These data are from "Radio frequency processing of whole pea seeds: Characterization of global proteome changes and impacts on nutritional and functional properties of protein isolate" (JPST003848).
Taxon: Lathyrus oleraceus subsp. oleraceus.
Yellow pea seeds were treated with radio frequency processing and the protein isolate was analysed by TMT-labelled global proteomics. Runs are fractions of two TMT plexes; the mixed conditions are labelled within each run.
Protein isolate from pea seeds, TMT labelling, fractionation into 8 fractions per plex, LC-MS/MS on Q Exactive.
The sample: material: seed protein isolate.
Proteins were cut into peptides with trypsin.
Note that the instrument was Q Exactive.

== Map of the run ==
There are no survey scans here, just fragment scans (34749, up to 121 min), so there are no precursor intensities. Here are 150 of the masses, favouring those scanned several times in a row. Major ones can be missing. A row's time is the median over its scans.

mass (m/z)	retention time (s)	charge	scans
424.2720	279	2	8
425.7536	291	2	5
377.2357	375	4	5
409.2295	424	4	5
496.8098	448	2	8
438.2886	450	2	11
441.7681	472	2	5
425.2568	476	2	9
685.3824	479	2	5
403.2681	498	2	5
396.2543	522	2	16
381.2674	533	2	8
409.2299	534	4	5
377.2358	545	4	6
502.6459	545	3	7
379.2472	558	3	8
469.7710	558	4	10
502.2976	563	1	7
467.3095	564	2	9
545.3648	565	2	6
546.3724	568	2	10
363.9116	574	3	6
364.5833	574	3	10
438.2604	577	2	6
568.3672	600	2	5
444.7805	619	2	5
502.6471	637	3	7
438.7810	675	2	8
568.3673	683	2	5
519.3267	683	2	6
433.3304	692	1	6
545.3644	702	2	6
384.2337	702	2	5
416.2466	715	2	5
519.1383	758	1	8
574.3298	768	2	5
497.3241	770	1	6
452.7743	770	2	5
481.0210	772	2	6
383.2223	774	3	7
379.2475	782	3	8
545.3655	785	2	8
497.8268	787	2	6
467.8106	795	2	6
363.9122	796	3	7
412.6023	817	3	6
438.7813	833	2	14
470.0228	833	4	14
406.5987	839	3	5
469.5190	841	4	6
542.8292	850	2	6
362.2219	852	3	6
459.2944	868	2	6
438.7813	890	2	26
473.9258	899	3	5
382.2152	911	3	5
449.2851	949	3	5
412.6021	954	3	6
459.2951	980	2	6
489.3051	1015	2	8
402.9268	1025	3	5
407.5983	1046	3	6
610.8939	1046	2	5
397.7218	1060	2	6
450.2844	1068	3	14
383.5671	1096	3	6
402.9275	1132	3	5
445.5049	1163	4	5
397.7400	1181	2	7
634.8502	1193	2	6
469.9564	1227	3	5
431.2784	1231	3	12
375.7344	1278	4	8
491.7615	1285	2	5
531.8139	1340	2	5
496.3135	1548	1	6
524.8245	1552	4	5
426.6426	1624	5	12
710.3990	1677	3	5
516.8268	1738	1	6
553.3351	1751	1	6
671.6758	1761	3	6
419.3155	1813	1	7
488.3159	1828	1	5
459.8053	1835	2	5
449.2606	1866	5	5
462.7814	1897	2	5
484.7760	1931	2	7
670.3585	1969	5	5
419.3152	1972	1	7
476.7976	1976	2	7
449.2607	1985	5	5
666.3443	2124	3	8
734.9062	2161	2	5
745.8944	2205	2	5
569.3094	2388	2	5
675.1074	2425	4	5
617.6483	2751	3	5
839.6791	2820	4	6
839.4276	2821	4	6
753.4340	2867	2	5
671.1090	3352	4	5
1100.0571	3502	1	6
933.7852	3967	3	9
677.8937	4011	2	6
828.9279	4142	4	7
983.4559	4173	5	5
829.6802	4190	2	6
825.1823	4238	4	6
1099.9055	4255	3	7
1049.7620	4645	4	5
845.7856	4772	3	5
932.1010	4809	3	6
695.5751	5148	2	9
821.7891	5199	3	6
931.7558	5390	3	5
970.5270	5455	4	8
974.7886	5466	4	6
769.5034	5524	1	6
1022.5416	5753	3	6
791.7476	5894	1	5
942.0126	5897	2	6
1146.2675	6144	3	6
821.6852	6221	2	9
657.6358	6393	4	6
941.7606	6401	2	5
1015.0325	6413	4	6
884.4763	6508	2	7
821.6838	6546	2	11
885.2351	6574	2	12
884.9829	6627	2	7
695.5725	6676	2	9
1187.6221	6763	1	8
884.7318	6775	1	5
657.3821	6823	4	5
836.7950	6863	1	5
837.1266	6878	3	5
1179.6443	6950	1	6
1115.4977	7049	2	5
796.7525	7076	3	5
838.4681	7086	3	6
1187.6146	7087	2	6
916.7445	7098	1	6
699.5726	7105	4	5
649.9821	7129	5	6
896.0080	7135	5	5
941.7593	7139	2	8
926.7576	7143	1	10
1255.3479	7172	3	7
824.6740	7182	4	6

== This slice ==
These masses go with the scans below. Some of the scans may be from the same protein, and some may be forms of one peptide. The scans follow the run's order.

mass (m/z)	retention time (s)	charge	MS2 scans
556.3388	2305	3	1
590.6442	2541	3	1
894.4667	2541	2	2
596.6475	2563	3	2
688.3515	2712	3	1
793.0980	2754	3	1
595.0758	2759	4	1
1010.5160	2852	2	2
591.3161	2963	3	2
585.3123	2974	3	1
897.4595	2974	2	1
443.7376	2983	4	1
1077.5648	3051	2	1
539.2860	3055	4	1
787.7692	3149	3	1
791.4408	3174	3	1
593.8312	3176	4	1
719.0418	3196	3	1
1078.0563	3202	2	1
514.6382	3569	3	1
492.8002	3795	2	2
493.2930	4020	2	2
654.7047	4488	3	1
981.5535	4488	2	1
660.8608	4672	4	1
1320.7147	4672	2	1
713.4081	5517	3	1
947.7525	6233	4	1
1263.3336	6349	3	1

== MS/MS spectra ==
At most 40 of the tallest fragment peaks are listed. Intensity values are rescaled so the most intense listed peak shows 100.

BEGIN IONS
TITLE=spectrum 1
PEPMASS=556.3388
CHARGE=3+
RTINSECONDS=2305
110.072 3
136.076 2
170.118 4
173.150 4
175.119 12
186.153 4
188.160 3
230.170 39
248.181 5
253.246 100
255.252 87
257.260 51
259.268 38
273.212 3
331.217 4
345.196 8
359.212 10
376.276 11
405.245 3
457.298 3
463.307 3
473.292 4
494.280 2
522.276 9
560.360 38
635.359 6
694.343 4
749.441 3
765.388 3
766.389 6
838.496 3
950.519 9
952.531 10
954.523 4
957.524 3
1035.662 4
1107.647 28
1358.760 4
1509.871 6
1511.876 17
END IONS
Identified fragments:
Y immonium: 136.076
cleaved tag: 230.170
a_1+: 331.217
b_1+: 359.212
y_1+: 376.276
y_2+: 463.307
a_2+: 494.280
b_2+: 522.276
y_3+: 560.360
b_3+: 635.359
internal-YLK(+229.16)D: 749.441
b_5+: 1107.647
Sequence: (+229.16)-EYLK(+229.16)DPSK(+229.16)
Probability correct: 0.99
From: 60S acidic ribosomal protein P0 (KIW84_021144, A0A9D4Y705)

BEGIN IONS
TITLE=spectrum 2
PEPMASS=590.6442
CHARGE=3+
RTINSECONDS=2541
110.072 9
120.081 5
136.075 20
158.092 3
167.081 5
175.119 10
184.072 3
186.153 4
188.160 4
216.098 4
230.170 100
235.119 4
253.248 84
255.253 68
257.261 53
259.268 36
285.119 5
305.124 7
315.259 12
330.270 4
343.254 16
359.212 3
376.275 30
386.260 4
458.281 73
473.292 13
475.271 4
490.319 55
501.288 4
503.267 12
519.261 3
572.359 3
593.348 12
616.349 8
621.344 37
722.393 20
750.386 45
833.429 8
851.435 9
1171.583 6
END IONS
Identified fragments:
Y immonium: 136.075
internal-NS(-18.01): 184.072
internal-TN: 216.098
cleaved tag: 230.170
internal-TNS(-18.01): 285.119
a_1+: 315.259
b_1+: 343.254
y_1+: 376.275
b_2+: 458.281
y_2-NH3+: 473.292
y_2+: 490.319
y_3-NH3+: 572.359
a_3+: 593.348
b_3+: 621.344
a_4+: 722.393
b_4+: 750.386
b_5-H2O+: 833.429
b_5+: 851.435
Sequence: (+229.16)-IDYETNS(-18.01)M(+15.99)VNK(+229.16)
Probability correct: 0.80
Could also be: (+229.16)-IDYET(-18.01)NSM(+15.99)VNK(+229.16), 0.05
From: Albumin-2 (P08688)

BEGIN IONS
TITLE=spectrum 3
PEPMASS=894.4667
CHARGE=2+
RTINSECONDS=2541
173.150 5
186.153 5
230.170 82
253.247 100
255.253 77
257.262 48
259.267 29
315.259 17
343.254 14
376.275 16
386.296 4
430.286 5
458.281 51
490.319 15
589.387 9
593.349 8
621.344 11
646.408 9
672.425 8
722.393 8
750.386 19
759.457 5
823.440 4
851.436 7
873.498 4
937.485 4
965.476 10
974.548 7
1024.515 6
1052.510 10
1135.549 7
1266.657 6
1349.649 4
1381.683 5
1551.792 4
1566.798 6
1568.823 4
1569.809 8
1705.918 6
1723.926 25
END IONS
Identified fragments:
cleaved tag: 230.170
a_1+: 315.259
b_1+: 343.254
y_1+: 376.275
a_2+: 430.286
b_2+: 458.281
y_2+: 490.319
y_3+: 589.387
a_3+: 593.349
b_3+: 621.344
y_4-CH4SO+: 672.425
a_4+: 722.393
b_4+: 750.386
y_5-CH4SO+: 759.457
a_5+: 823.440
b_5+: 851.436
y_6-CH4SO+: 873.498
a_6+: 937.485
b_6+: 965.476
y_7-CH4SO+: 974.548
a_7+: 1024.515
b_7+: 1052.510
b_8-CH4SO+: 1135.549
y_9-CH4SO+: 1266.657
y_10-CH4SO+: 1381.683
Sequence: (+229.16)-IDYETNSM(+15.99)VNK(+229.16)
Probability correct: 0.99
From: Albumin-2 (P08688)

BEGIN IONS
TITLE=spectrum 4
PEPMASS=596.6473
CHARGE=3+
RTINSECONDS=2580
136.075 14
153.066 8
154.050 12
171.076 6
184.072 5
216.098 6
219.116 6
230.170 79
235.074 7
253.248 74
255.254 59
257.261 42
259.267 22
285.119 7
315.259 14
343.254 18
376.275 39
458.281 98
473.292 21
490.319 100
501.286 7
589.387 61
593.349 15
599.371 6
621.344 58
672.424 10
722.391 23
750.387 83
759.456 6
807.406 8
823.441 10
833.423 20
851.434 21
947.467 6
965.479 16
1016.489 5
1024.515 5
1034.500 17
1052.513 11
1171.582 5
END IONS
The same neutral mass as scan 3, in a different charge state. Shared peaks include scan 3's b_3+, b_4+, b_5+, b_6+, b_7+, y_1+, y_2+ and y_3+.
Identified fragments:
Y immonium: 136.075
internal-TN: 216.098
cleaved tag: 230.170
internal-SM(+15.99): 235.074
a_1+: 315.259
b_1+: 343.254
y_1+: 376.275
b_2+: 458.281
y_2-NH3+: 473.292
y_2+: 490.319
y_3+: 589.387
a_3+: 593.349
b_3+: 621.344
y_4-CH4SO+: 672.424
a_4+: 722.391
b_4+: 750.387
y_5-CH4SO+: 759.456
a_5+: 823.441
b_5-H2O+: 833.423
b_5+: 851.434
b_6-H2O+: 947.467
b_6+: 965.479
a_7+: 1024.515
b_7-H2O+: 1034.500
b_7+: 1052.513
Sequence: (+229.16)-IDYETNSM(+15.99)VNK(+229.16)
Probability correct: 0.99
From: Albumin-2 (P08688)

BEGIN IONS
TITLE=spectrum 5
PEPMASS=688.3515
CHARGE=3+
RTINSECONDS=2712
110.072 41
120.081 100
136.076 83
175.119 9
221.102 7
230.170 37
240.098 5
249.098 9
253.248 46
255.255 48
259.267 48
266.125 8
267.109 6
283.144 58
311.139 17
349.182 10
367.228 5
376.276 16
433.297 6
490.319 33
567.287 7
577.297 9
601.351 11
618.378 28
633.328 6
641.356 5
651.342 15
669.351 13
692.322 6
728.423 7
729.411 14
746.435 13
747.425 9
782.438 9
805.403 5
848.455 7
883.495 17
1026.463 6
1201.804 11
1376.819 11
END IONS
Identified fragments:
H immonium: 110.072
F immonium: 120.081
y_1+: 175.119
cleaved tag: 230.170
y_3+: 349.182
b_1+: 367.228
y_5+: 577.297
a_4+: 641.356
b_4-H2O+: 651.342
b_4+: 669.351
y_6+: 692.322
b_5+: 782.438
y_7+: 805.403
Sequence: (+229.16)-HNSTIFQNSIDLDSSR
Probability correct: 0.99
From: Glycosyltransferase (KIW84_024931, A0A9D5BCQ5)

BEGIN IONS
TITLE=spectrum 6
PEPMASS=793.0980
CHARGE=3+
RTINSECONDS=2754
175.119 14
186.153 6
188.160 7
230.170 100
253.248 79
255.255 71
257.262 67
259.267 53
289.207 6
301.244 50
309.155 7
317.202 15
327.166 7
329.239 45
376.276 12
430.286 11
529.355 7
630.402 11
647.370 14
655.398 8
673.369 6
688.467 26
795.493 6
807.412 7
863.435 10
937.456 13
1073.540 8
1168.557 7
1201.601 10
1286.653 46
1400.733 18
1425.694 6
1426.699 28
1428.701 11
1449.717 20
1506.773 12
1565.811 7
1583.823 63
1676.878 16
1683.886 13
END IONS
Identified fragments:
cleaved tag: 230.170
a_1+: 301.244
b_1+: 329.239
y_1+: 376.276
b_2+: 430.286
b_3+: 529.355
b_4+: 630.402
y_4+: 688.467
y_14-CH4SO+: 1683.886
Sequence: (+229.16)-VTVTPGATDDQIM(+15.99)DGVRK(+229.16)
Probability correct: 0.90
From: Albumin-2 (P08688)

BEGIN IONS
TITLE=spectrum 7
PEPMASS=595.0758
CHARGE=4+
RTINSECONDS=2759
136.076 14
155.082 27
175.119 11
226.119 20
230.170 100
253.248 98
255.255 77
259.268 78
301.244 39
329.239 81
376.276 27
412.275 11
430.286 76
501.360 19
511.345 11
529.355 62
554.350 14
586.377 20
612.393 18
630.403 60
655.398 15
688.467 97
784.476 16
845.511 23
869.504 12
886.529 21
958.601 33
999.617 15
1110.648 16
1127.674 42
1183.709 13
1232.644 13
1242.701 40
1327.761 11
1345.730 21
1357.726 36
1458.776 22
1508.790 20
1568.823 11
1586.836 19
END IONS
Same neutral mass as scan 6, at another charge and at about the same time. Shared peaks include that scan's b_1+, b_2+, b_3+, b_4+, y_1+ and y_4+.
Identified fragments:
internal-PGA: 226.119
cleaved tag: 230.170
a_1+: 301.244
b_1+: 329.239
y_1+: 376.276
b_2-H2O+: 412.275
b_2+: 430.286
a_3+: 501.360
b_3-H2O+: 511.345
b_3+: 529.355
b_4-H2O+: 612.393
b_4+: 630.403
y_4+: 688.467
b_6+: 784.476
y_6-CH4SO+: 886.529
y_7-CH4SO+: 999.617
y_8-CH4SO+: 1127.674
y_9-CH4SO+: 1242.701
y_10-CH4SO+: 1357.726
y_11-CH4SO+: 1458.776
y_13-CH4SO+: 1586.836
Sequence: (+229.16)-VTVTPGATDDQIM(+15.99)DGVRK(+229.16)
Probability correct: 0.90
From: Albumin-2 (P08688)

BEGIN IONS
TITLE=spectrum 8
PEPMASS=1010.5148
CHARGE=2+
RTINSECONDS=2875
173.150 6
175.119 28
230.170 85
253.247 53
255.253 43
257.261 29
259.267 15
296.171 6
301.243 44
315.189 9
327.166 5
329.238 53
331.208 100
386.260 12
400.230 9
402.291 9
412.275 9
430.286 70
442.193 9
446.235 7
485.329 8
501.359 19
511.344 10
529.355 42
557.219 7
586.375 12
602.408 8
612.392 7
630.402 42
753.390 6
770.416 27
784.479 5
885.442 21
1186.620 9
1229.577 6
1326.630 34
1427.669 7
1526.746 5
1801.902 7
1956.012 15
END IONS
Against scan 6, this peptide measures about 357.26 Da lighter. Recurring here: that scan's b_1+, b_2+, b_3+ and b_4+. Moved by the same mass: scan 6's y_4+ to 331.208 (y_3+ here).
Identified fragments:
y_1+: 175.119
cleaved tag: 230.170
a_1+: 301.243
internal-TPGA: 327.166
b_1+: 329.238
y_3+: 331.208
a_2+: 402.291
b_2-H2O+: 412.275
b_2+: 430.286
internal-PGATD: 442.193
y_4+: 446.235
a_3+: 501.359
b_3-H2O+: 511.344
b_3+: 529.355
internal-PGATDD: 557.219
a_4+: 602.408
b_4-H2O+: 612.392
b_4+: 630.402
y_7-CH4SO+: 770.416
b_6+: 784.479
y_8-CH4SO+: 885.442
b_10+: 1186.620
y_12-CH4SO+: 1229.577
y_13-CH4SO+: 1326.630
y_14-CH4SO+: 1427.669
y_15-CH4SO+: 1526.746
Sequence: (+229.16)-VTVTPGATDDQIM(+15.99)DGVR
Probability correct: 0.99
From: Albumin-2 (P08688)

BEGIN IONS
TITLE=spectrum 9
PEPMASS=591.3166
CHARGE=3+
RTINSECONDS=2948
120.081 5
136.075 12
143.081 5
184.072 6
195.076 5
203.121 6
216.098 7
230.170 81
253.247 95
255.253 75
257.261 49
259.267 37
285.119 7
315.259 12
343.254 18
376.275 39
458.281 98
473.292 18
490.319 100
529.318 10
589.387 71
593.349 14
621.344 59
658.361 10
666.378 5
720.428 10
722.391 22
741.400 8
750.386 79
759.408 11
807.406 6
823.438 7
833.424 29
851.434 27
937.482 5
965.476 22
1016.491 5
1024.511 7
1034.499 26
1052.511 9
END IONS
Relative to scan 3, the neutral mass is about 15.99 Da lighter. Recurring here: scan 3's b_3+, b_4+, b_5+, b_6+, b_7+, y_1+, y_2+ and y_3+.
Identified fragments:
Y immonium: 136.075
internal-TN: 216.098
cleaved tag: 230.170
a_1+: 315.259
b_1+: 343.254
y_1+: 376.275
b_2+: 458.281
y_2-NH3+: 473.292
y_2+: 490.319
y_3+: 589.387
a_3+: 593.349
b_3+: 621.344
y_4+: 720.428
a_4+: 722.391
b_4+: 750.386
a_5+: 823.438
b_5-H2O+: 833.424
b_5+: 851.434
a_6+: 937.482
b_6+: 965.476
a_7+: 1024.511
b_7-H2O+: 1034.499
b_7+: 1052.511
Sequence: (+229.16)-IDYETNSMVNK(+229.16)
Probability correct: 0.99
From: Albumin-2 (P08688)

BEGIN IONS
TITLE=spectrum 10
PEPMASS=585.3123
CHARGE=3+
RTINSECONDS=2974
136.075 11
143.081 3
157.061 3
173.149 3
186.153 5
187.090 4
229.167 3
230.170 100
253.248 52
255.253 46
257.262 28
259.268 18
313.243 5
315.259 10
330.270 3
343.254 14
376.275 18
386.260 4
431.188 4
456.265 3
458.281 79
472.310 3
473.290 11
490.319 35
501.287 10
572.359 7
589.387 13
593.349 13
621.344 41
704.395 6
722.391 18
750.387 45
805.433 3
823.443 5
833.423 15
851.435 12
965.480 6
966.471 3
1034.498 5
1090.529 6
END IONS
Identified fragments: none made
Sequence: no peptide assigned

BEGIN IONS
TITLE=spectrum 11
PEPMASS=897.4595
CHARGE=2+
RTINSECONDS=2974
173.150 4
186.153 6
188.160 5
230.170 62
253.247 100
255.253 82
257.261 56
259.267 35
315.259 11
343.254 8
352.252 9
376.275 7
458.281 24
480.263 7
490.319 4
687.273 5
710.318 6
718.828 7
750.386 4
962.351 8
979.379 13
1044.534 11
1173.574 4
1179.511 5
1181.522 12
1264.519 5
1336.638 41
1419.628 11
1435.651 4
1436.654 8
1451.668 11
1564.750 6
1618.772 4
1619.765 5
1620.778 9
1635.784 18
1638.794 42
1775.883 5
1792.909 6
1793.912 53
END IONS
Identified fragments: none made
Sequence: no reliable match

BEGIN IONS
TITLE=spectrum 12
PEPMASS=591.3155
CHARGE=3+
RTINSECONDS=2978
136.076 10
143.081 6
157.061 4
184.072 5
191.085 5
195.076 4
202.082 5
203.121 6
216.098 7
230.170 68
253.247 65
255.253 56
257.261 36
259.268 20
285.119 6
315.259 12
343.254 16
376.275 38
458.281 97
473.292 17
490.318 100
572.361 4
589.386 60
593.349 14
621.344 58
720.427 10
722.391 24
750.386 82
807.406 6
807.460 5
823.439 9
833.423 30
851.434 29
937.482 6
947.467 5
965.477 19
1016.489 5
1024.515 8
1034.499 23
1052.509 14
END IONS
The same precursor as scan 9 and at about the same time. Recurring here: scan 9's b_4+, b_5+, b_6+, b_7+, y_1+, y_2+, y_3+ and y_4+.
Identified fragments:
Y immonium: 136.076
internal-NS-H2O: 184.072
internal-NS: 202.082
internal-TN: 216.098
cleaved tag: 230.170
a_1+: 315.259
b_1+: 343.254
y_1+: 376.275
b_2+: 458.281
y_2-NH3+: 473.292
y_2+: 490.318
y_3-NH3+: 572.361
y_3+: 589.386
a_3+: 593.349
b_3+: 621.344
y_4+: 720.427
a_4+: 722.391
b_4+: 750.386
y_5+: 807.460
a_5+: 823.439
b_5-H2O+: 833.423
b_5+: 851.434
a_6+: 937.482
b_6-H2O+: 947.467
b_6+: 965.477
a_7+: 1024.515
b_7-H2O+: 1034.499
b_7+: 1052.509
Sequence: (+229.16)-IDYETNSMVNK(+229.16)
Probability correct: 0.99
From: Albumin-2 (P08688)

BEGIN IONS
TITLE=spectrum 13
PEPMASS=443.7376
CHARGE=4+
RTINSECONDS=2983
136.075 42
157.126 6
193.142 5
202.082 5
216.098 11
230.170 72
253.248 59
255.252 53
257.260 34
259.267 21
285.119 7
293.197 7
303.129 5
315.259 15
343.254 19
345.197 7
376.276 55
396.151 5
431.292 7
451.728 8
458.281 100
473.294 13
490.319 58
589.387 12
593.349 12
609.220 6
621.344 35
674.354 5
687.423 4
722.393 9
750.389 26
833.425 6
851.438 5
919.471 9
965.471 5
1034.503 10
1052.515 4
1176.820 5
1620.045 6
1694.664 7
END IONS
Same neutral mass as scan 12, in a different charge state and at about the same time. Recurring here: that scan's b_3+, b_4+, b_5+, b_6+, b_7+, y_1+, y_2+ and y_3+.
Identified fragments:
Y immonium: 136.075
internal-NS: 202.082
internal-TN: 216.098
cleaved tag: 230.170
internal-TNS-H2O: 285.119
internal-TNS: 303.129
a_1+: 315.259
b_1+: 343.254
y_1+: 376.276
b_2+: 458.281
y_2-NH3+: 473.294
y_2+: 490.319
y_3+: 589.387
a_3+: 593.349
b_3+: 621.344
a_4+: 722.393
b_4+: 750.389
b_5-H2O+: 833.425
b_5+: 851.438
b_6+: 965.471
b_7-H2O+: 1034.503
b_7+: 1052.515
Sequence: (+229.16)-IDYETNSMVNK(+229.16)
Probability correct: 0.99
From: Albumin-2 (P08688)

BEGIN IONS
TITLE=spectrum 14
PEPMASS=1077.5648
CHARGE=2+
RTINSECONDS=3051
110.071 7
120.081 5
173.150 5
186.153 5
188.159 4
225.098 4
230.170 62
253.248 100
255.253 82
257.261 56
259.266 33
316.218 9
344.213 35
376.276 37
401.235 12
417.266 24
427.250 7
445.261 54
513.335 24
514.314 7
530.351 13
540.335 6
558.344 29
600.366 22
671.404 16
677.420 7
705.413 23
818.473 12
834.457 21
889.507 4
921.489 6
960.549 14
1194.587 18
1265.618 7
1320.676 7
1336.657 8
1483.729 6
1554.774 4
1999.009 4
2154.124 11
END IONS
Identified fragments:
H immonium: 110.071
F immonium: 120.081
internal-SH: 225.098
cleaved tag: 230.170
a_1+: 316.218
b_1+: 344.213
y_1+: 376.276
a_2+: 417.266
b_2-H2O+: 427.250
b_2+: 445.261
y_2+: 513.335
a_3+: 530.351
b_3-H2O+: 540.335
b_3+: 558.344
y_3+: 600.366
y_4+: 671.404
a_4+: 677.420
b_4+: 705.413
y_5+: 818.473
b_5+: 834.457
y_6+: 889.507
b_6+: 921.489
y_7+: 960.549
b_9+: 1194.587
b_10+: 1265.618
y_11+: 1320.676
b_11+: 1336.657
b_12+: 1483.729
b_13+: 1554.774
prec+: 2154.124
Sequence: (+229.16)-NTIFESGTDAAFASHK(+229.16)
Probability correct: 0.99
From: Albumin-2 (P08688)

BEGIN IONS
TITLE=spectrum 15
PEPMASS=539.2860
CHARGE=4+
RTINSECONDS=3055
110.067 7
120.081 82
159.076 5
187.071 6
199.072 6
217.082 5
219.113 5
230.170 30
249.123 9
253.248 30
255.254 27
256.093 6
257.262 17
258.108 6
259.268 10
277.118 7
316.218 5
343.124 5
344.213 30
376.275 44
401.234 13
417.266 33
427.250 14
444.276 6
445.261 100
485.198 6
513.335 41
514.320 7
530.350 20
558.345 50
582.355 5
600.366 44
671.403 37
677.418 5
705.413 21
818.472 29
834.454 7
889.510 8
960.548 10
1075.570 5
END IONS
The same neutral mass as scan 14, at another charge and at about the same time. Shared peaks include scan 14's b_5+, y_1+, y_2+, y_3+, y_4+, y_5+, y_6+ and y_7+.
Identified fragments:
F immonium: 120.081
internal-GT: 159.076
internal-DA: 187.071
internal-ES-H2O: 199.072
internal-ES: 217.082
internal-AF: 219.113
cleaved tag: 230.170
internal-FE-CO: 249.123
internal-DAA: 258.108
internal-FE: 277.118
a_1+: 316.218
b_1+: 344.213
y_1+: 376.275
a_2+: 417.266
b_2-H2O+: 427.250
b_2+: 445.261
y_2+: 513.335
a_3+: 530.350
b_3+: 558.345
y_3-H2O+: 582.355
y_3+: 600.366
y_4+: 671.403
a_4+: 677.418
b_4+: 705.413
y_5+: 818.472
b_5+: 834.454
y_6+: 889.510
y_7+: 960.548
y_8+: 1075.570
Sequence: (+229.16)-NTIFESGTDAAFASHK(+229.16)
Probability correct: 0.99
From: Albumin-2 (P08688)

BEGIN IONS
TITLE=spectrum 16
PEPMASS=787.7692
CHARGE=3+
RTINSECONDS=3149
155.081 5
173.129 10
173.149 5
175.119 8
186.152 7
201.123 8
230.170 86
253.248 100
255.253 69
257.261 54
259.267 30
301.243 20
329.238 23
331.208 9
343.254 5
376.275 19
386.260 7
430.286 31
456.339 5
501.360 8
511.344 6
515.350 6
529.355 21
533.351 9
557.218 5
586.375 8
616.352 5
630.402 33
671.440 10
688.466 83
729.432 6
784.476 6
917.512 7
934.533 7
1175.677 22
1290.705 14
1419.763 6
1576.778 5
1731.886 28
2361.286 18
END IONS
Relative to scan 6, this peptide measures about 15.99 Da lighter. Recurring here: that scan's b_1+, b_2+, b_3+, b_4+, y_1+ and y_4+.
Identified fragments:
internal-PG: 155.081
internal-TV-CO: 173.129
internal-TV: 201.123
cleaved tag: 230.170
a_1+: 301.243
b_1+: 329.238
y_1+: 376.275
b_2+: 430.286
a_3+: 501.360
b_3-H2O+: 511.344
y_2-NH3+: 515.350
b_3+: 529.355
internal-PGATDD: 557.218
b_4+: 630.402
y_4-NH3+: 671.440
y_4+: 688.466
b_6+: 784.476
y_6-NH3+: 917.512
y_6+: 934.533
y_8+: 1175.677
y_9+: 1290.705
y_14+: 1731.886
prec+: 2361.286
Sequence: (+229.16)-VTVTPGATDDQIMDGVRK(+229.16)
Probability correct: 0.99
From: Albumin-2 (P08688)

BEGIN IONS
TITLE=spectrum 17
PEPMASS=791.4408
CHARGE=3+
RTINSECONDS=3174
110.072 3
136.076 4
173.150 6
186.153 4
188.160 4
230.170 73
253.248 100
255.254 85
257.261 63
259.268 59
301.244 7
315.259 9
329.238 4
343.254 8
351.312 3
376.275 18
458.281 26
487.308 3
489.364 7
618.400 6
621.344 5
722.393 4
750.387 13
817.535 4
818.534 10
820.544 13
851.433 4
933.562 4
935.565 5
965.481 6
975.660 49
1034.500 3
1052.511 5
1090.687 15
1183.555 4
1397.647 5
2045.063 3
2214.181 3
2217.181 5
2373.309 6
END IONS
Against scan 9, this peptide measures about 600.37 Da heavier. Shared peaks include that scan's b_1+, b_2+, b_3+, b_4+, b_5+, b_6+, b_7+ and y_1+. Moved by the same mass: scan 9's y_2+ to 1090.687 (y_5+ here).
Identified fragments:
Y immonium: 136.076
cleaved tag: 230.170
a_1+: 315.259
b_1+: 343.254
y_1+: 376.275
b_2+: 458.281
y_2+: 489.364
y_3+: 618.400
b_3+: 621.344
a_4+: 722.393
b_4+: 750.387
b_5+: 851.433
b_6+: 965.481
y_4+: 975.660
b_7-H2O+: 1034.500
b_7+: 1052.511
y_5+: 1090.687
b_8+: 1183.555
b_10+: 1397.647
Sequence: (+229.16)-IDYETNSMVN(+0.98)K(+229.16)EIK(+229.16)
Probability correct: 0.99
From: Albumin-2 (P08688)

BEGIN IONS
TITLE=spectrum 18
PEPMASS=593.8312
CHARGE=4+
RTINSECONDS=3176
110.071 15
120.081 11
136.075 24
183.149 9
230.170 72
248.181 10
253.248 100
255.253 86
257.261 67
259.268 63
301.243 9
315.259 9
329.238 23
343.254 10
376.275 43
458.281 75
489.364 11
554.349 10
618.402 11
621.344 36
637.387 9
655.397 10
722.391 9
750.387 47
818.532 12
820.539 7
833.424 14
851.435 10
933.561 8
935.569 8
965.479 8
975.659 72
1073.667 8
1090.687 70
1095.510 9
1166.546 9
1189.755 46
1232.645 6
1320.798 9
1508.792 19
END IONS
The same neutral mass as scan 17, at another charge and at about the same time. The peaks in common include scan 17's b_4+, b_5+, b_6+, y_1+, y_2+, y_3+, y_4+ and y_5+.
Identified fragments:
Y immonium: 136.075
cleaved tag: 230.170
a_1+: 315.259
b_1+: 343.254
y_1+: 376.275
b_2+: 458.281
y_2+: 489.364
y_3+: 618.402
b_3+: 621.344
a_4+: 722.391
b_4+: 750.387
b_5-H2O+: 833.424
b_5+: 851.435
b_6+: 965.479
y_4+: 975.659
y_5-NH3+: 1073.667
y_5+: 1090.687
y_6+: 1189.755
y_7+: 1320.798
Sequence: (+229.16)-IDYETNSMVN(+0.98)K(+229.16)EIK(+229.16)
Probability correct: 0.99
From: Albumin-2 (P08688)

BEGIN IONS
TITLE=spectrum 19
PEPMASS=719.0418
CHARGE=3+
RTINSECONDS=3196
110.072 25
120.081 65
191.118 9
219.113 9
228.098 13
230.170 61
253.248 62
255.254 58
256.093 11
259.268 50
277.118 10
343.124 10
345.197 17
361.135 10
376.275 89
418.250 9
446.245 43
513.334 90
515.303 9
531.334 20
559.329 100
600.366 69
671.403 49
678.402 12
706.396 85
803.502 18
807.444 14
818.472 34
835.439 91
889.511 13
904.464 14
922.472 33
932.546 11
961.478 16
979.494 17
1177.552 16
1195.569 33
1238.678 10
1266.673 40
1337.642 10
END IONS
Relative to scan 14, this peptide measures about 0.99 Da heavier. Recurring here: that scan's y_1+, y_2+, y_3+, y_4+, y_5+ and y_6+. Moved by the same mass: scan 14's b_1+ to 345.197, b_2+ to 446.245, b_3+ to 559.329, b_4+ to 706.396, b_5+ to 835.439.
Identified fragments:
H immonium: 110.072
F immonium: 120.081
internal-AF-CO: 191.118
internal-AF: 219.113
cleaved tag: 230.170
internal-FE: 277.118
b_1+: 345.197
internal-SGTD: 361.135
y_1+: 376.275
a_2+: 418.250
b_2+: 446.245
y_2+: 513.334
a_3+: 531.334
b_3+: 559.329
y_3+: 600.366
y_4+: 671.403
a_4+: 678.402
b_4+: 706.396
a_5+: 807.444
y_5+: 818.472
b_5+: 835.439
y_6+: 889.511
b_6-H2O+: 904.464
b_6+: 922.472
b_7-H2O+: 961.478
b_7+: 979.494
b_9-H2O+: 1177.552
b_9+: 1195.569
b_11+: 1337.642
Sequence: (+229.16)-N(+0.98)TIFESGTDAAFASHK(+229.16)
Probability correct: 0.99
From: Albumin-2 (P08688)

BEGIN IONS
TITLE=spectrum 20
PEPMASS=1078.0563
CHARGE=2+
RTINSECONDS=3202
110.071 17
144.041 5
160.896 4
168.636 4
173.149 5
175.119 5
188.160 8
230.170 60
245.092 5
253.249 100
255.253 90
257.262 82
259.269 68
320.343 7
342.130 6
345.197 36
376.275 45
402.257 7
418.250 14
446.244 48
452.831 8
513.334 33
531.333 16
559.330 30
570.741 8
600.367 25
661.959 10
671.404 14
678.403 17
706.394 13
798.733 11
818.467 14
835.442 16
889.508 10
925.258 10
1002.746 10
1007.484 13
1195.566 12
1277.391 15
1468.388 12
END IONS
Same neutral mass as scan 19, in a different charge state and at about the same time. Recurring here: scan 19's b_5+, b_9+, y_1+, y_2+, y_3+, y_4+, y_5+ and y_6+.
Identified fragments:
H immonium: 110.071
cleaved tag: 230.170
b_1+: 345.197
y_1+: 376.275
a_2+: 418.250
b_2+: 446.244
y_2+: 513.334
a_3+: 531.333
b_3+: 559.330
y_3+: 600.367
y_4+: 671.404
a_4+: 678.403
b_4+: 706.394
y_5+: 818.467
b_5+: 835.442
y_6+: 889.508
b_9+: 1195.566
Sequence: (+229.16)-N(+0.98)TIFESGTDAAFASHK(+229.16)
Probability correct: 0.99
From: Albumin-2 (P08688)

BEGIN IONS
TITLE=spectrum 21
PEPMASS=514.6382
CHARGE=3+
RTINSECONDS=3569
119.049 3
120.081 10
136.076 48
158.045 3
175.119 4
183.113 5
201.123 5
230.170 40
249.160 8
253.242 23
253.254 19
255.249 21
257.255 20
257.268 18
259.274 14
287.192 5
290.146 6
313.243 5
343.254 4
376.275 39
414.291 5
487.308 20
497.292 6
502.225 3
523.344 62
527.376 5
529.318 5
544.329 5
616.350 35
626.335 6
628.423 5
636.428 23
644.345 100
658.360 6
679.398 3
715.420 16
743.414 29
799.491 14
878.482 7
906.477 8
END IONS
Identified fragments:
F immonium: 120.081
Y immonium: 136.076
cleaved tag: 230.170
b_1+: 287.192
y_1+: 376.275
a_2+: 487.308
b_2-H2O+: 497.292
y_2+: 523.344
a_3+: 616.350
b_3-H2O+: 626.335
y_3+: 636.428
b_3+: 644.345
a_4+: 715.420
b_4+: 743.414
y_4+: 799.491
a_5+: 878.482
b_5+: 906.477
Sequence: (+229.16)-GK(+100.02)EVYLFK(+229.16)
Probability correct: 0.90
From: Albumin-2 (P08688)

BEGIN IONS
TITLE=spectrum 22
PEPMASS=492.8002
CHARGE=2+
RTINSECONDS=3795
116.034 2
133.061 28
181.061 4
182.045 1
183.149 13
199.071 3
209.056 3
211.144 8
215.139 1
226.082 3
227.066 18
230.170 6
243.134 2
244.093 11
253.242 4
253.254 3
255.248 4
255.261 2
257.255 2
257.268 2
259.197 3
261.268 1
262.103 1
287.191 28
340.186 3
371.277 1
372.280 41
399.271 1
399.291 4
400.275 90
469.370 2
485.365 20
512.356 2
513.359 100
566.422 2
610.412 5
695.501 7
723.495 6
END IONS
Identified fragments:
y_1-NH3+: 116.034
y_1+: 133.061
internal-IP-CO: 183.149
internal-IP: 211.144
internal-LE-CO: 215.139
cleaved tag: 230.170
internal-LE: 243.134
y_2-H2O+: 244.093
a_1+: 259.197
y_2+: 262.103
b_1+: 287.191
internal-PLE: 340.186
a_2+: 372.280
b_2+: 400.275
a_3+: 485.365
b_3+: 513.359
b_4+: 610.412
a_5+: 695.501
b_5+: 723.495
Sequence: (+229.16)-GIIPLEN
Probability correct: 0.99
From: Albumin-2 (P08688)

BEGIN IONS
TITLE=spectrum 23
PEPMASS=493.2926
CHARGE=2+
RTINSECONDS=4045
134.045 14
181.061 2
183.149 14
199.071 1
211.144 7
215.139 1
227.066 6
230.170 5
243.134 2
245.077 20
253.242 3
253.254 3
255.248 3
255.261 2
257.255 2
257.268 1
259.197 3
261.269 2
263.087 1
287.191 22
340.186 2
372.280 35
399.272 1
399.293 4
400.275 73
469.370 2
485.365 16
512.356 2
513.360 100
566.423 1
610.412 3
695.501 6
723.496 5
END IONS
Relative to scan 22, this peptide measures about 0.98 Da heavier. The peaks in common include scan 22's b_1+, b_2+, b_3+, b_4+ and b_5+. Moved by the same mass: scan 22's y_1+ to 134.045, y_2+ to 263.087.
Identified fragments:
y_1+: 134.045
internal-IP-CO: 183.149
internal-IP: 211.144
internal-LE-CO: 215.139
cleaved tag: 230.170
internal-LE: 243.134
y_2-H2O+: 245.077
a_1+: 259.197
y_2+: 263.087
b_1+: 287.191
internal-PLE: 340.186
a_2+: 372.280
b_2+: 400.275
a_3+: 485.365
b_3+: 513.360
b_4+: 610.412
a_5+: 695.501
b_5+: 723.496
Sequence: (+229.16)-GIIPLEN(+0.98)
Probability correct: 0.99
From: Albumin-2 (P08688)

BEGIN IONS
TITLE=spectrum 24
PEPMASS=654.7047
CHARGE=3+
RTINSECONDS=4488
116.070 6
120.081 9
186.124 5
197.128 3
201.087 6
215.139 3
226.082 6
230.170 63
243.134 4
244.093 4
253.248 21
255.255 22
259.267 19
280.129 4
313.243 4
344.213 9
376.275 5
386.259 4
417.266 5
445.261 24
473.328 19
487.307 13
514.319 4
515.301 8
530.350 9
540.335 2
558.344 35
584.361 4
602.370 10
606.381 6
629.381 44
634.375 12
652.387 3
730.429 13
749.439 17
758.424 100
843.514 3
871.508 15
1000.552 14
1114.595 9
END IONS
Identified fragments:
y_1+: 116.070
F immonium: 120.081
internal-TI-H2O: 197.128
internal-AE: 201.087
internal-TI: 215.139
internal-EN-H2O: 226.082
cleaved tag: 230.170
internal-EI: 243.134
internal-EN: 244.093
b_1+: 344.213
a_2+: 417.266
b_2+: 445.261
y_2+: 473.328
internal-EK(+229.16): 487.307
a_3+: 530.350
b_3-H2O+: 540.335
b_3+: 558.344
y_3-H2O+: 584.361
y_3+: 602.370
b_4+: 629.381
internal-FEK(+229.16): 634.375
a_5+: 730.429
y_4+: 749.439
b_5+: 758.424
a_6+: 843.514
b_6+: 871.508
b_7+: 1000.552
b_8+: 1114.595
Sequence: (+229.16)-NTIAEIENVFEK(+229.16)P
Probability correct: 0.99
From: Tubulin-specific chaperone A (KIW84_020286, A0A9D4Y4N1)

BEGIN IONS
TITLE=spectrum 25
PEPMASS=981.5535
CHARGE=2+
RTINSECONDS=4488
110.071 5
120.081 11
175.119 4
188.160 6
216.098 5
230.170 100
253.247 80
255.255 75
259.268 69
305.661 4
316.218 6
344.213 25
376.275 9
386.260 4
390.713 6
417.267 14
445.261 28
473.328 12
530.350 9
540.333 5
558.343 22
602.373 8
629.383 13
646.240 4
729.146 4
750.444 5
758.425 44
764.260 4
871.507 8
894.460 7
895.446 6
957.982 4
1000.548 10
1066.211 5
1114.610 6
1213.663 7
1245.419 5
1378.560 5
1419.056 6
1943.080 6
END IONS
The same neutral mass as scan 24, at another charge and at about the same time. The peaks in common include scan 24's b_2+, b_3+, b_4+, b_5+, b_6+, b_7+, y_2+ and y_3+.
Identified fragments:
F immonium: 120.081
cleaved tag: 230.170
a_1+: 316.218
b_1+: 344.213
a_2+: 417.267
b_2+: 445.261
y_2+: 473.328
a_3+: 530.350
b_3-H2O+: 540.333
b_3+: 558.343
y_3+: 602.373
b_4+: 629.383
b_5+: 758.425
b_6+: 871.507
b_7+: 1000.548
b_9+: 1213.663
Sequence: (+229.16)-NTIAEIENVFEK(+229.16)P
Probability correct: 0.99
From: Tubulin-specific chaperone A (KIW84_020286, A0A9D4Y4N1)

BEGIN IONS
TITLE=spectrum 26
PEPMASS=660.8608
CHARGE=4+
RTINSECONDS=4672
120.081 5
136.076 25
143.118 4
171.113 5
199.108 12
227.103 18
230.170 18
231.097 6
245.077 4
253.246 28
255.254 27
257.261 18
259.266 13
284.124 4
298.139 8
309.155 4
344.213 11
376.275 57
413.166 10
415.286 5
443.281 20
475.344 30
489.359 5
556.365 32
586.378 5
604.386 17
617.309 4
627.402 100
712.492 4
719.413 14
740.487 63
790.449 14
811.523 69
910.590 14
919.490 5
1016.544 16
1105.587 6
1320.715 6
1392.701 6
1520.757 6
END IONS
Identified fragments:
Y immonium: 136.076
internal-AV-CO: 143.118
internal-AV: 171.113
internal-PE-CO: 199.108
internal-PE: 227.103
cleaved tag: 230.170
internal-TE: 231.097
internal-DE: 245.077
internal-PEA: 298.139
b_1+: 344.213
y_1+: 376.275
internal-PEAD: 413.166
a_2+: 415.286
b_2+: 443.281
y_2+: 475.344
b_3+: 556.365
y_3-H2O+: 586.378
y_3+: 604.386
b_4+: 627.402
a_5+: 712.492
y_4+: 719.413
b_5+: 740.487
y_5+: 790.449
b_6+: 811.523
b_7+: 910.590
y_6+: 919.490
y_7+: 1016.544
prec++: 1320.715
Sequence: (+229.16)-NVLAIAVATEYSYPEADEVK(+229.16)
Probability correct: 0.99
From: 60S acidic ribosomal protein P0 (KIW84_021144, A0A9D4Y705)

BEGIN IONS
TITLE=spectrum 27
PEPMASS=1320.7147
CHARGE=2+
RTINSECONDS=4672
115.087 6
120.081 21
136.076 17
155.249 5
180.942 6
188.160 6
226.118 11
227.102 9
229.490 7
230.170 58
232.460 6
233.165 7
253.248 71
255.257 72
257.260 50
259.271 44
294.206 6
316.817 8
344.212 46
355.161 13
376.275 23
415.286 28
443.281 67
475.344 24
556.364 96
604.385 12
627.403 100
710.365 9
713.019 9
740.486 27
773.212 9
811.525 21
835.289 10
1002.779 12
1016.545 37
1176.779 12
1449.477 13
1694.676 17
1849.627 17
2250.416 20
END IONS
Same neutral mass as scan 26, in a different charge state and at about the same time. Shared peaks include that scan's b_3+, b_4+, b_5+, b_6+, y_1+, y_2+, y_3+ and y_7+.
Identified fragments:
Y immonium: 136.076
internal-PE: 227.102
cleaved tag: 230.170
b_1+: 344.212
y_1+: 376.275
a_2+: 415.286
b_2+: 443.281
y_2+: 475.344
b_3+: 556.364
y_3+: 604.385
b_4+: 627.403
b_5+: 740.486
b_6+: 811.525
y_7+: 1016.545
Sequence: (+229.16)-NVLAIAVATEYSYPEADEVK(+229.16)
Probability correct: 0.99
From: 60S acidic ribosomal protein P0 (KIW84_021144, A0A9D4Y705)

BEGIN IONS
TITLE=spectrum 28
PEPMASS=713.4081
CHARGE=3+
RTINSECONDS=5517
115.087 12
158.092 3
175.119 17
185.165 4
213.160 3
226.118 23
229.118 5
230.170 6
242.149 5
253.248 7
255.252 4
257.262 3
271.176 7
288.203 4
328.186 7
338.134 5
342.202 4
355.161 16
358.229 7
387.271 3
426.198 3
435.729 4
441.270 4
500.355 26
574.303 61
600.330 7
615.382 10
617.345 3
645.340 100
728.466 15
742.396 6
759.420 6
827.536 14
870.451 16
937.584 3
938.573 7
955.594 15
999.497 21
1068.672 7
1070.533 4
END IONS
Identified fragments:
y_1-NH3+: 158.092
y_1+: 175.119
internal-VL-CO: 185.165
internal-VL: 213.160
internal-PQ: 226.118
internal-LD: 229.118
cleaved tag: 230.170
internal-LQ: 242.149
y_2-NH3+: 271.176
y_2+: 288.203
internal-VLD: 328.186
internal-LDI: 342.202
internal-PQE: 355.161
b_1+: 358.229
y_3+: 387.271
internal-APQE: 426.198
b_2-H2O+: 441.270
y_4+: 500.355
b_3+: 574.303
y_5+: 615.382
a_4+: 617.345
b_4+: 645.340
y_6+: 728.466
b_5+: 742.396
y_7+: 827.536
b_6+: 870.451
y_8-H2O+: 937.584
y_8-NH3+: 938.573
y_8+: 955.594
b_7+: 999.497
y_9+: 1068.672
b_8+: 1070.533
Sequence: (+229.16)-QTDAPQEALQVLDIVLR
Probability correct: 0.99
From: Argonaute 1 (KIW84_013449, A0A9D5BKD1)

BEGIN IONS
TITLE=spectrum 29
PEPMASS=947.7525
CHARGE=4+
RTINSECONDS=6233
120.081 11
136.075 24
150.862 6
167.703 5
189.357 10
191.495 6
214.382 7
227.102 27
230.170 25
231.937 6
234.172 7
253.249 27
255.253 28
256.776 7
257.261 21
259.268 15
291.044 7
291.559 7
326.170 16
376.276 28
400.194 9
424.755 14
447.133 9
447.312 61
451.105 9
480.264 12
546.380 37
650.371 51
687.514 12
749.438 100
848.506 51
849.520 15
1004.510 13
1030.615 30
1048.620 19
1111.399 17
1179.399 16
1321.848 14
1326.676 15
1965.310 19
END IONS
Identified fragments:
F immonium: 120.081
Y immonium: 136.075
internal-PE: 227.102
cleaved tag: 230.170
internal-PEV: 326.170
y_1+: 376.276
internal-TDDD: 447.133
y_2+: 447.312
b_2+: 480.264
y_3+: 546.380
b_4+: 650.371
b_5+: 749.438
b_6+: 848.506
b_8-H2O+: 1030.615
b_8+: 1048.620
Sequence: (+229.16)-SYGLVVLSVYDNGSVFSPEVLDLTDDDLVAK(+229.16)
Probability correct: 0.90
From: 60S acidic ribosomal protein P0 (KIW84_021144, A0A9D4Y705)

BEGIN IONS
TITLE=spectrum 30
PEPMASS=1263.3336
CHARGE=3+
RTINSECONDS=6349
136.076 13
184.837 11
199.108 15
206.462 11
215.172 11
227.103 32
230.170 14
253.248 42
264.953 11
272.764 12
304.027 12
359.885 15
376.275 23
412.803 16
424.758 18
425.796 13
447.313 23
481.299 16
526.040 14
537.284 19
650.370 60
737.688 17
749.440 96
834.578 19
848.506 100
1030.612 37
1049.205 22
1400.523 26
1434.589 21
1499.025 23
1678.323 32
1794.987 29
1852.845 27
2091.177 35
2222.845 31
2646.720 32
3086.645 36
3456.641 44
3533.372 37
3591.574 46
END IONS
The same neutral mass as scan 29, at another charge, but 2 min later. Shared peaks include scan 29's b_4+, b_5+, b_6+, y_1+ and y_2+.
Identified fragments:
Y immonium: 136.076
cleaved tag: 230.170
y_1+: 376.275
y_2+: 447.313
b_3+: 537.284
b_4+: 650.370
b_5+: 749.440
b_6+: 848.506
b_8-H2O+: 1030.612
Sequence: (+229.16)-SYGLVVLSVYDNGSVFSPEVLDLTDDDLVAK(+229.16)
Probability correct: 0.60
From: 60S acidic ribosomal protein P0 (KIW84_021144, A0A9D4Y705), if the peptide is right

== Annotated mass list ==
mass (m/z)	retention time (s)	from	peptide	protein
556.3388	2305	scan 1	(+229.16)-EYLK(+229.16)DPSK(+229.16)	60S acidic ribosomal protein P0 (A0A9D4Y705)
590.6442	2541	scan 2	(+229.16)-IDYETNS(-18.01)M(+15.99)VNK(+229.16) (site uncertain)	Albumin-2 (P08688)
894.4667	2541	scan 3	(+229.16)-IDYETNSM(+15.99)VNK(+229.16)	Albumin-2 (P08688)
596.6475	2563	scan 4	(+229.16)-IDYETNSM(+15.99)VNK(+229.16)	Albumin-2 (P08688)
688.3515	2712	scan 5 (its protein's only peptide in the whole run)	(+229.16)-HNSTIFQNSIDLDSSR	Glycosyltransferase (A0A9D5BCQ5) (rests on one peptide)
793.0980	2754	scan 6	(+229.16)-VTVTPGATDDQIM(+15.99)DGVRK(+229.16)	Albumin-2 (P08688)
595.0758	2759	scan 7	(+229.16)-VTVTPGATDDQIM(+15.99)DGVRK(+229.16)	Albumin-2 (P08688)
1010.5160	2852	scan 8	(+229.16)-VTVTPGATDDQIM(+15.99)DGVR	Albumin-2 (P08688)
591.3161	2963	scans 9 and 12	(+229.16)-IDYETNSMVNK(+229.16)	Albumin-2 (P08688)
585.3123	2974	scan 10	no label	-
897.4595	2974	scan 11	no label	-
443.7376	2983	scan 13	(+229.16)-IDYETNSMVNK(+229.16)	Albumin-2 (P08688)
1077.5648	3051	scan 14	(+229.16)-NTIFESGTDAAFASHK(+229.16)	Albumin-2 (P08688)
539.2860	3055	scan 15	(+229.16)-NTIFESGTDAAFASHK(+229.16)	Albumin-2 (P08688)
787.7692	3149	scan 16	(+229.16)-VTVTPGATDDQIMDGVRK(+229.16)	Albumin-2 (P08688)
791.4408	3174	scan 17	(+229.16)-IDYETNSMVN(+0.98)K(+229.16)EIK(+229.16)	Albumin-2 (P08688)
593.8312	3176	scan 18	(+229.16)-IDYETNSMVN(+0.98)K(+229.16)EIK(+229.16)	Albumin-2 (P08688)
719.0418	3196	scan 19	(+229.16)-N(+0.98)TIFESGTDAAFASHK(+229.16)	Albumin-2 (P08688)
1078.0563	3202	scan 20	(+229.16)-N(+0.98)TIFESGTDAAFASHK(+229.16)	Albumin-2 (P08688)
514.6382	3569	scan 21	(+229.16)-GK(+100.02)EVYLFK(+229.16)	Albumin-2 (P08688)
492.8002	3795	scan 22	(+229.16)-GIIPLEN	Albumin-2 (P08688)
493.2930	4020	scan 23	(+229.16)-GIIPLEN(+0.98)	Albumin-2 (P08688)
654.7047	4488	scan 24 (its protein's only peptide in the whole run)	(+229.16)-NTIAEIENVFEK(+229.16)P	Tubulin-specific chaperone A (A0A9D4Y4N1) (rests on one peptide)
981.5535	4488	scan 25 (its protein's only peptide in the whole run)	(+229.16)-NTIAEIENVFEK(+229.16)P	Tubulin-specific chaperone A (A0A9D4Y4N1) (rests on one peptide)
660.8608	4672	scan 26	(+229.16)-NVLAIAVATEYSYPEADEVK(+229.16)	60S acidic ribosomal protein P0 (A0A9D4Y705)
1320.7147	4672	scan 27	(+229.16)-NVLAIAVATEYSYPEADEVK(+229.16)	60S acidic ribosomal protein P0 (A0A9D4Y705)
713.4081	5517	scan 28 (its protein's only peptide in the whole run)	(+229.16)-QTDAPQEALQVLDIVLR	Argonaute 1 (A0A9D5BKD1) (rests on one peptide)
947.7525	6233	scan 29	(+229.16)-SYGLVVLSVYDNGSVFSPEVLDLTDDDLVAK(+229.16)	60S acidic ribosomal protein P0 (A0A9D4Y705)
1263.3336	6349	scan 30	(+229.16)-SYGLVVLSVYDNGSVFSPEVLDLTDDDLVAK(+229.16) (uncertain)	60S acidic ribosomal protein P0 (A0A9D4Y705), if the peptide is right

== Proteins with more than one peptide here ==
- Scans 1, 26, 27 and 29: 3 peptides of 60S acidic ribosomal protein P0 (KIW84_021144, A0A9D4Y705). These scans cover residues 187-217 and 250-277 of its 320 residues. Scan 30 may belong here too.
- Scans 2, 3, 4, 6, 7, 8, 9, 12, 13, 14, 15, 16, 17, 18, 19, 20, 21, 22 and 23: 7 peptides of Albumin-2 (P08688). These scans cover residues 130-137, 144-157, 168-183, 198-215 and 225-231 of its 231 residues.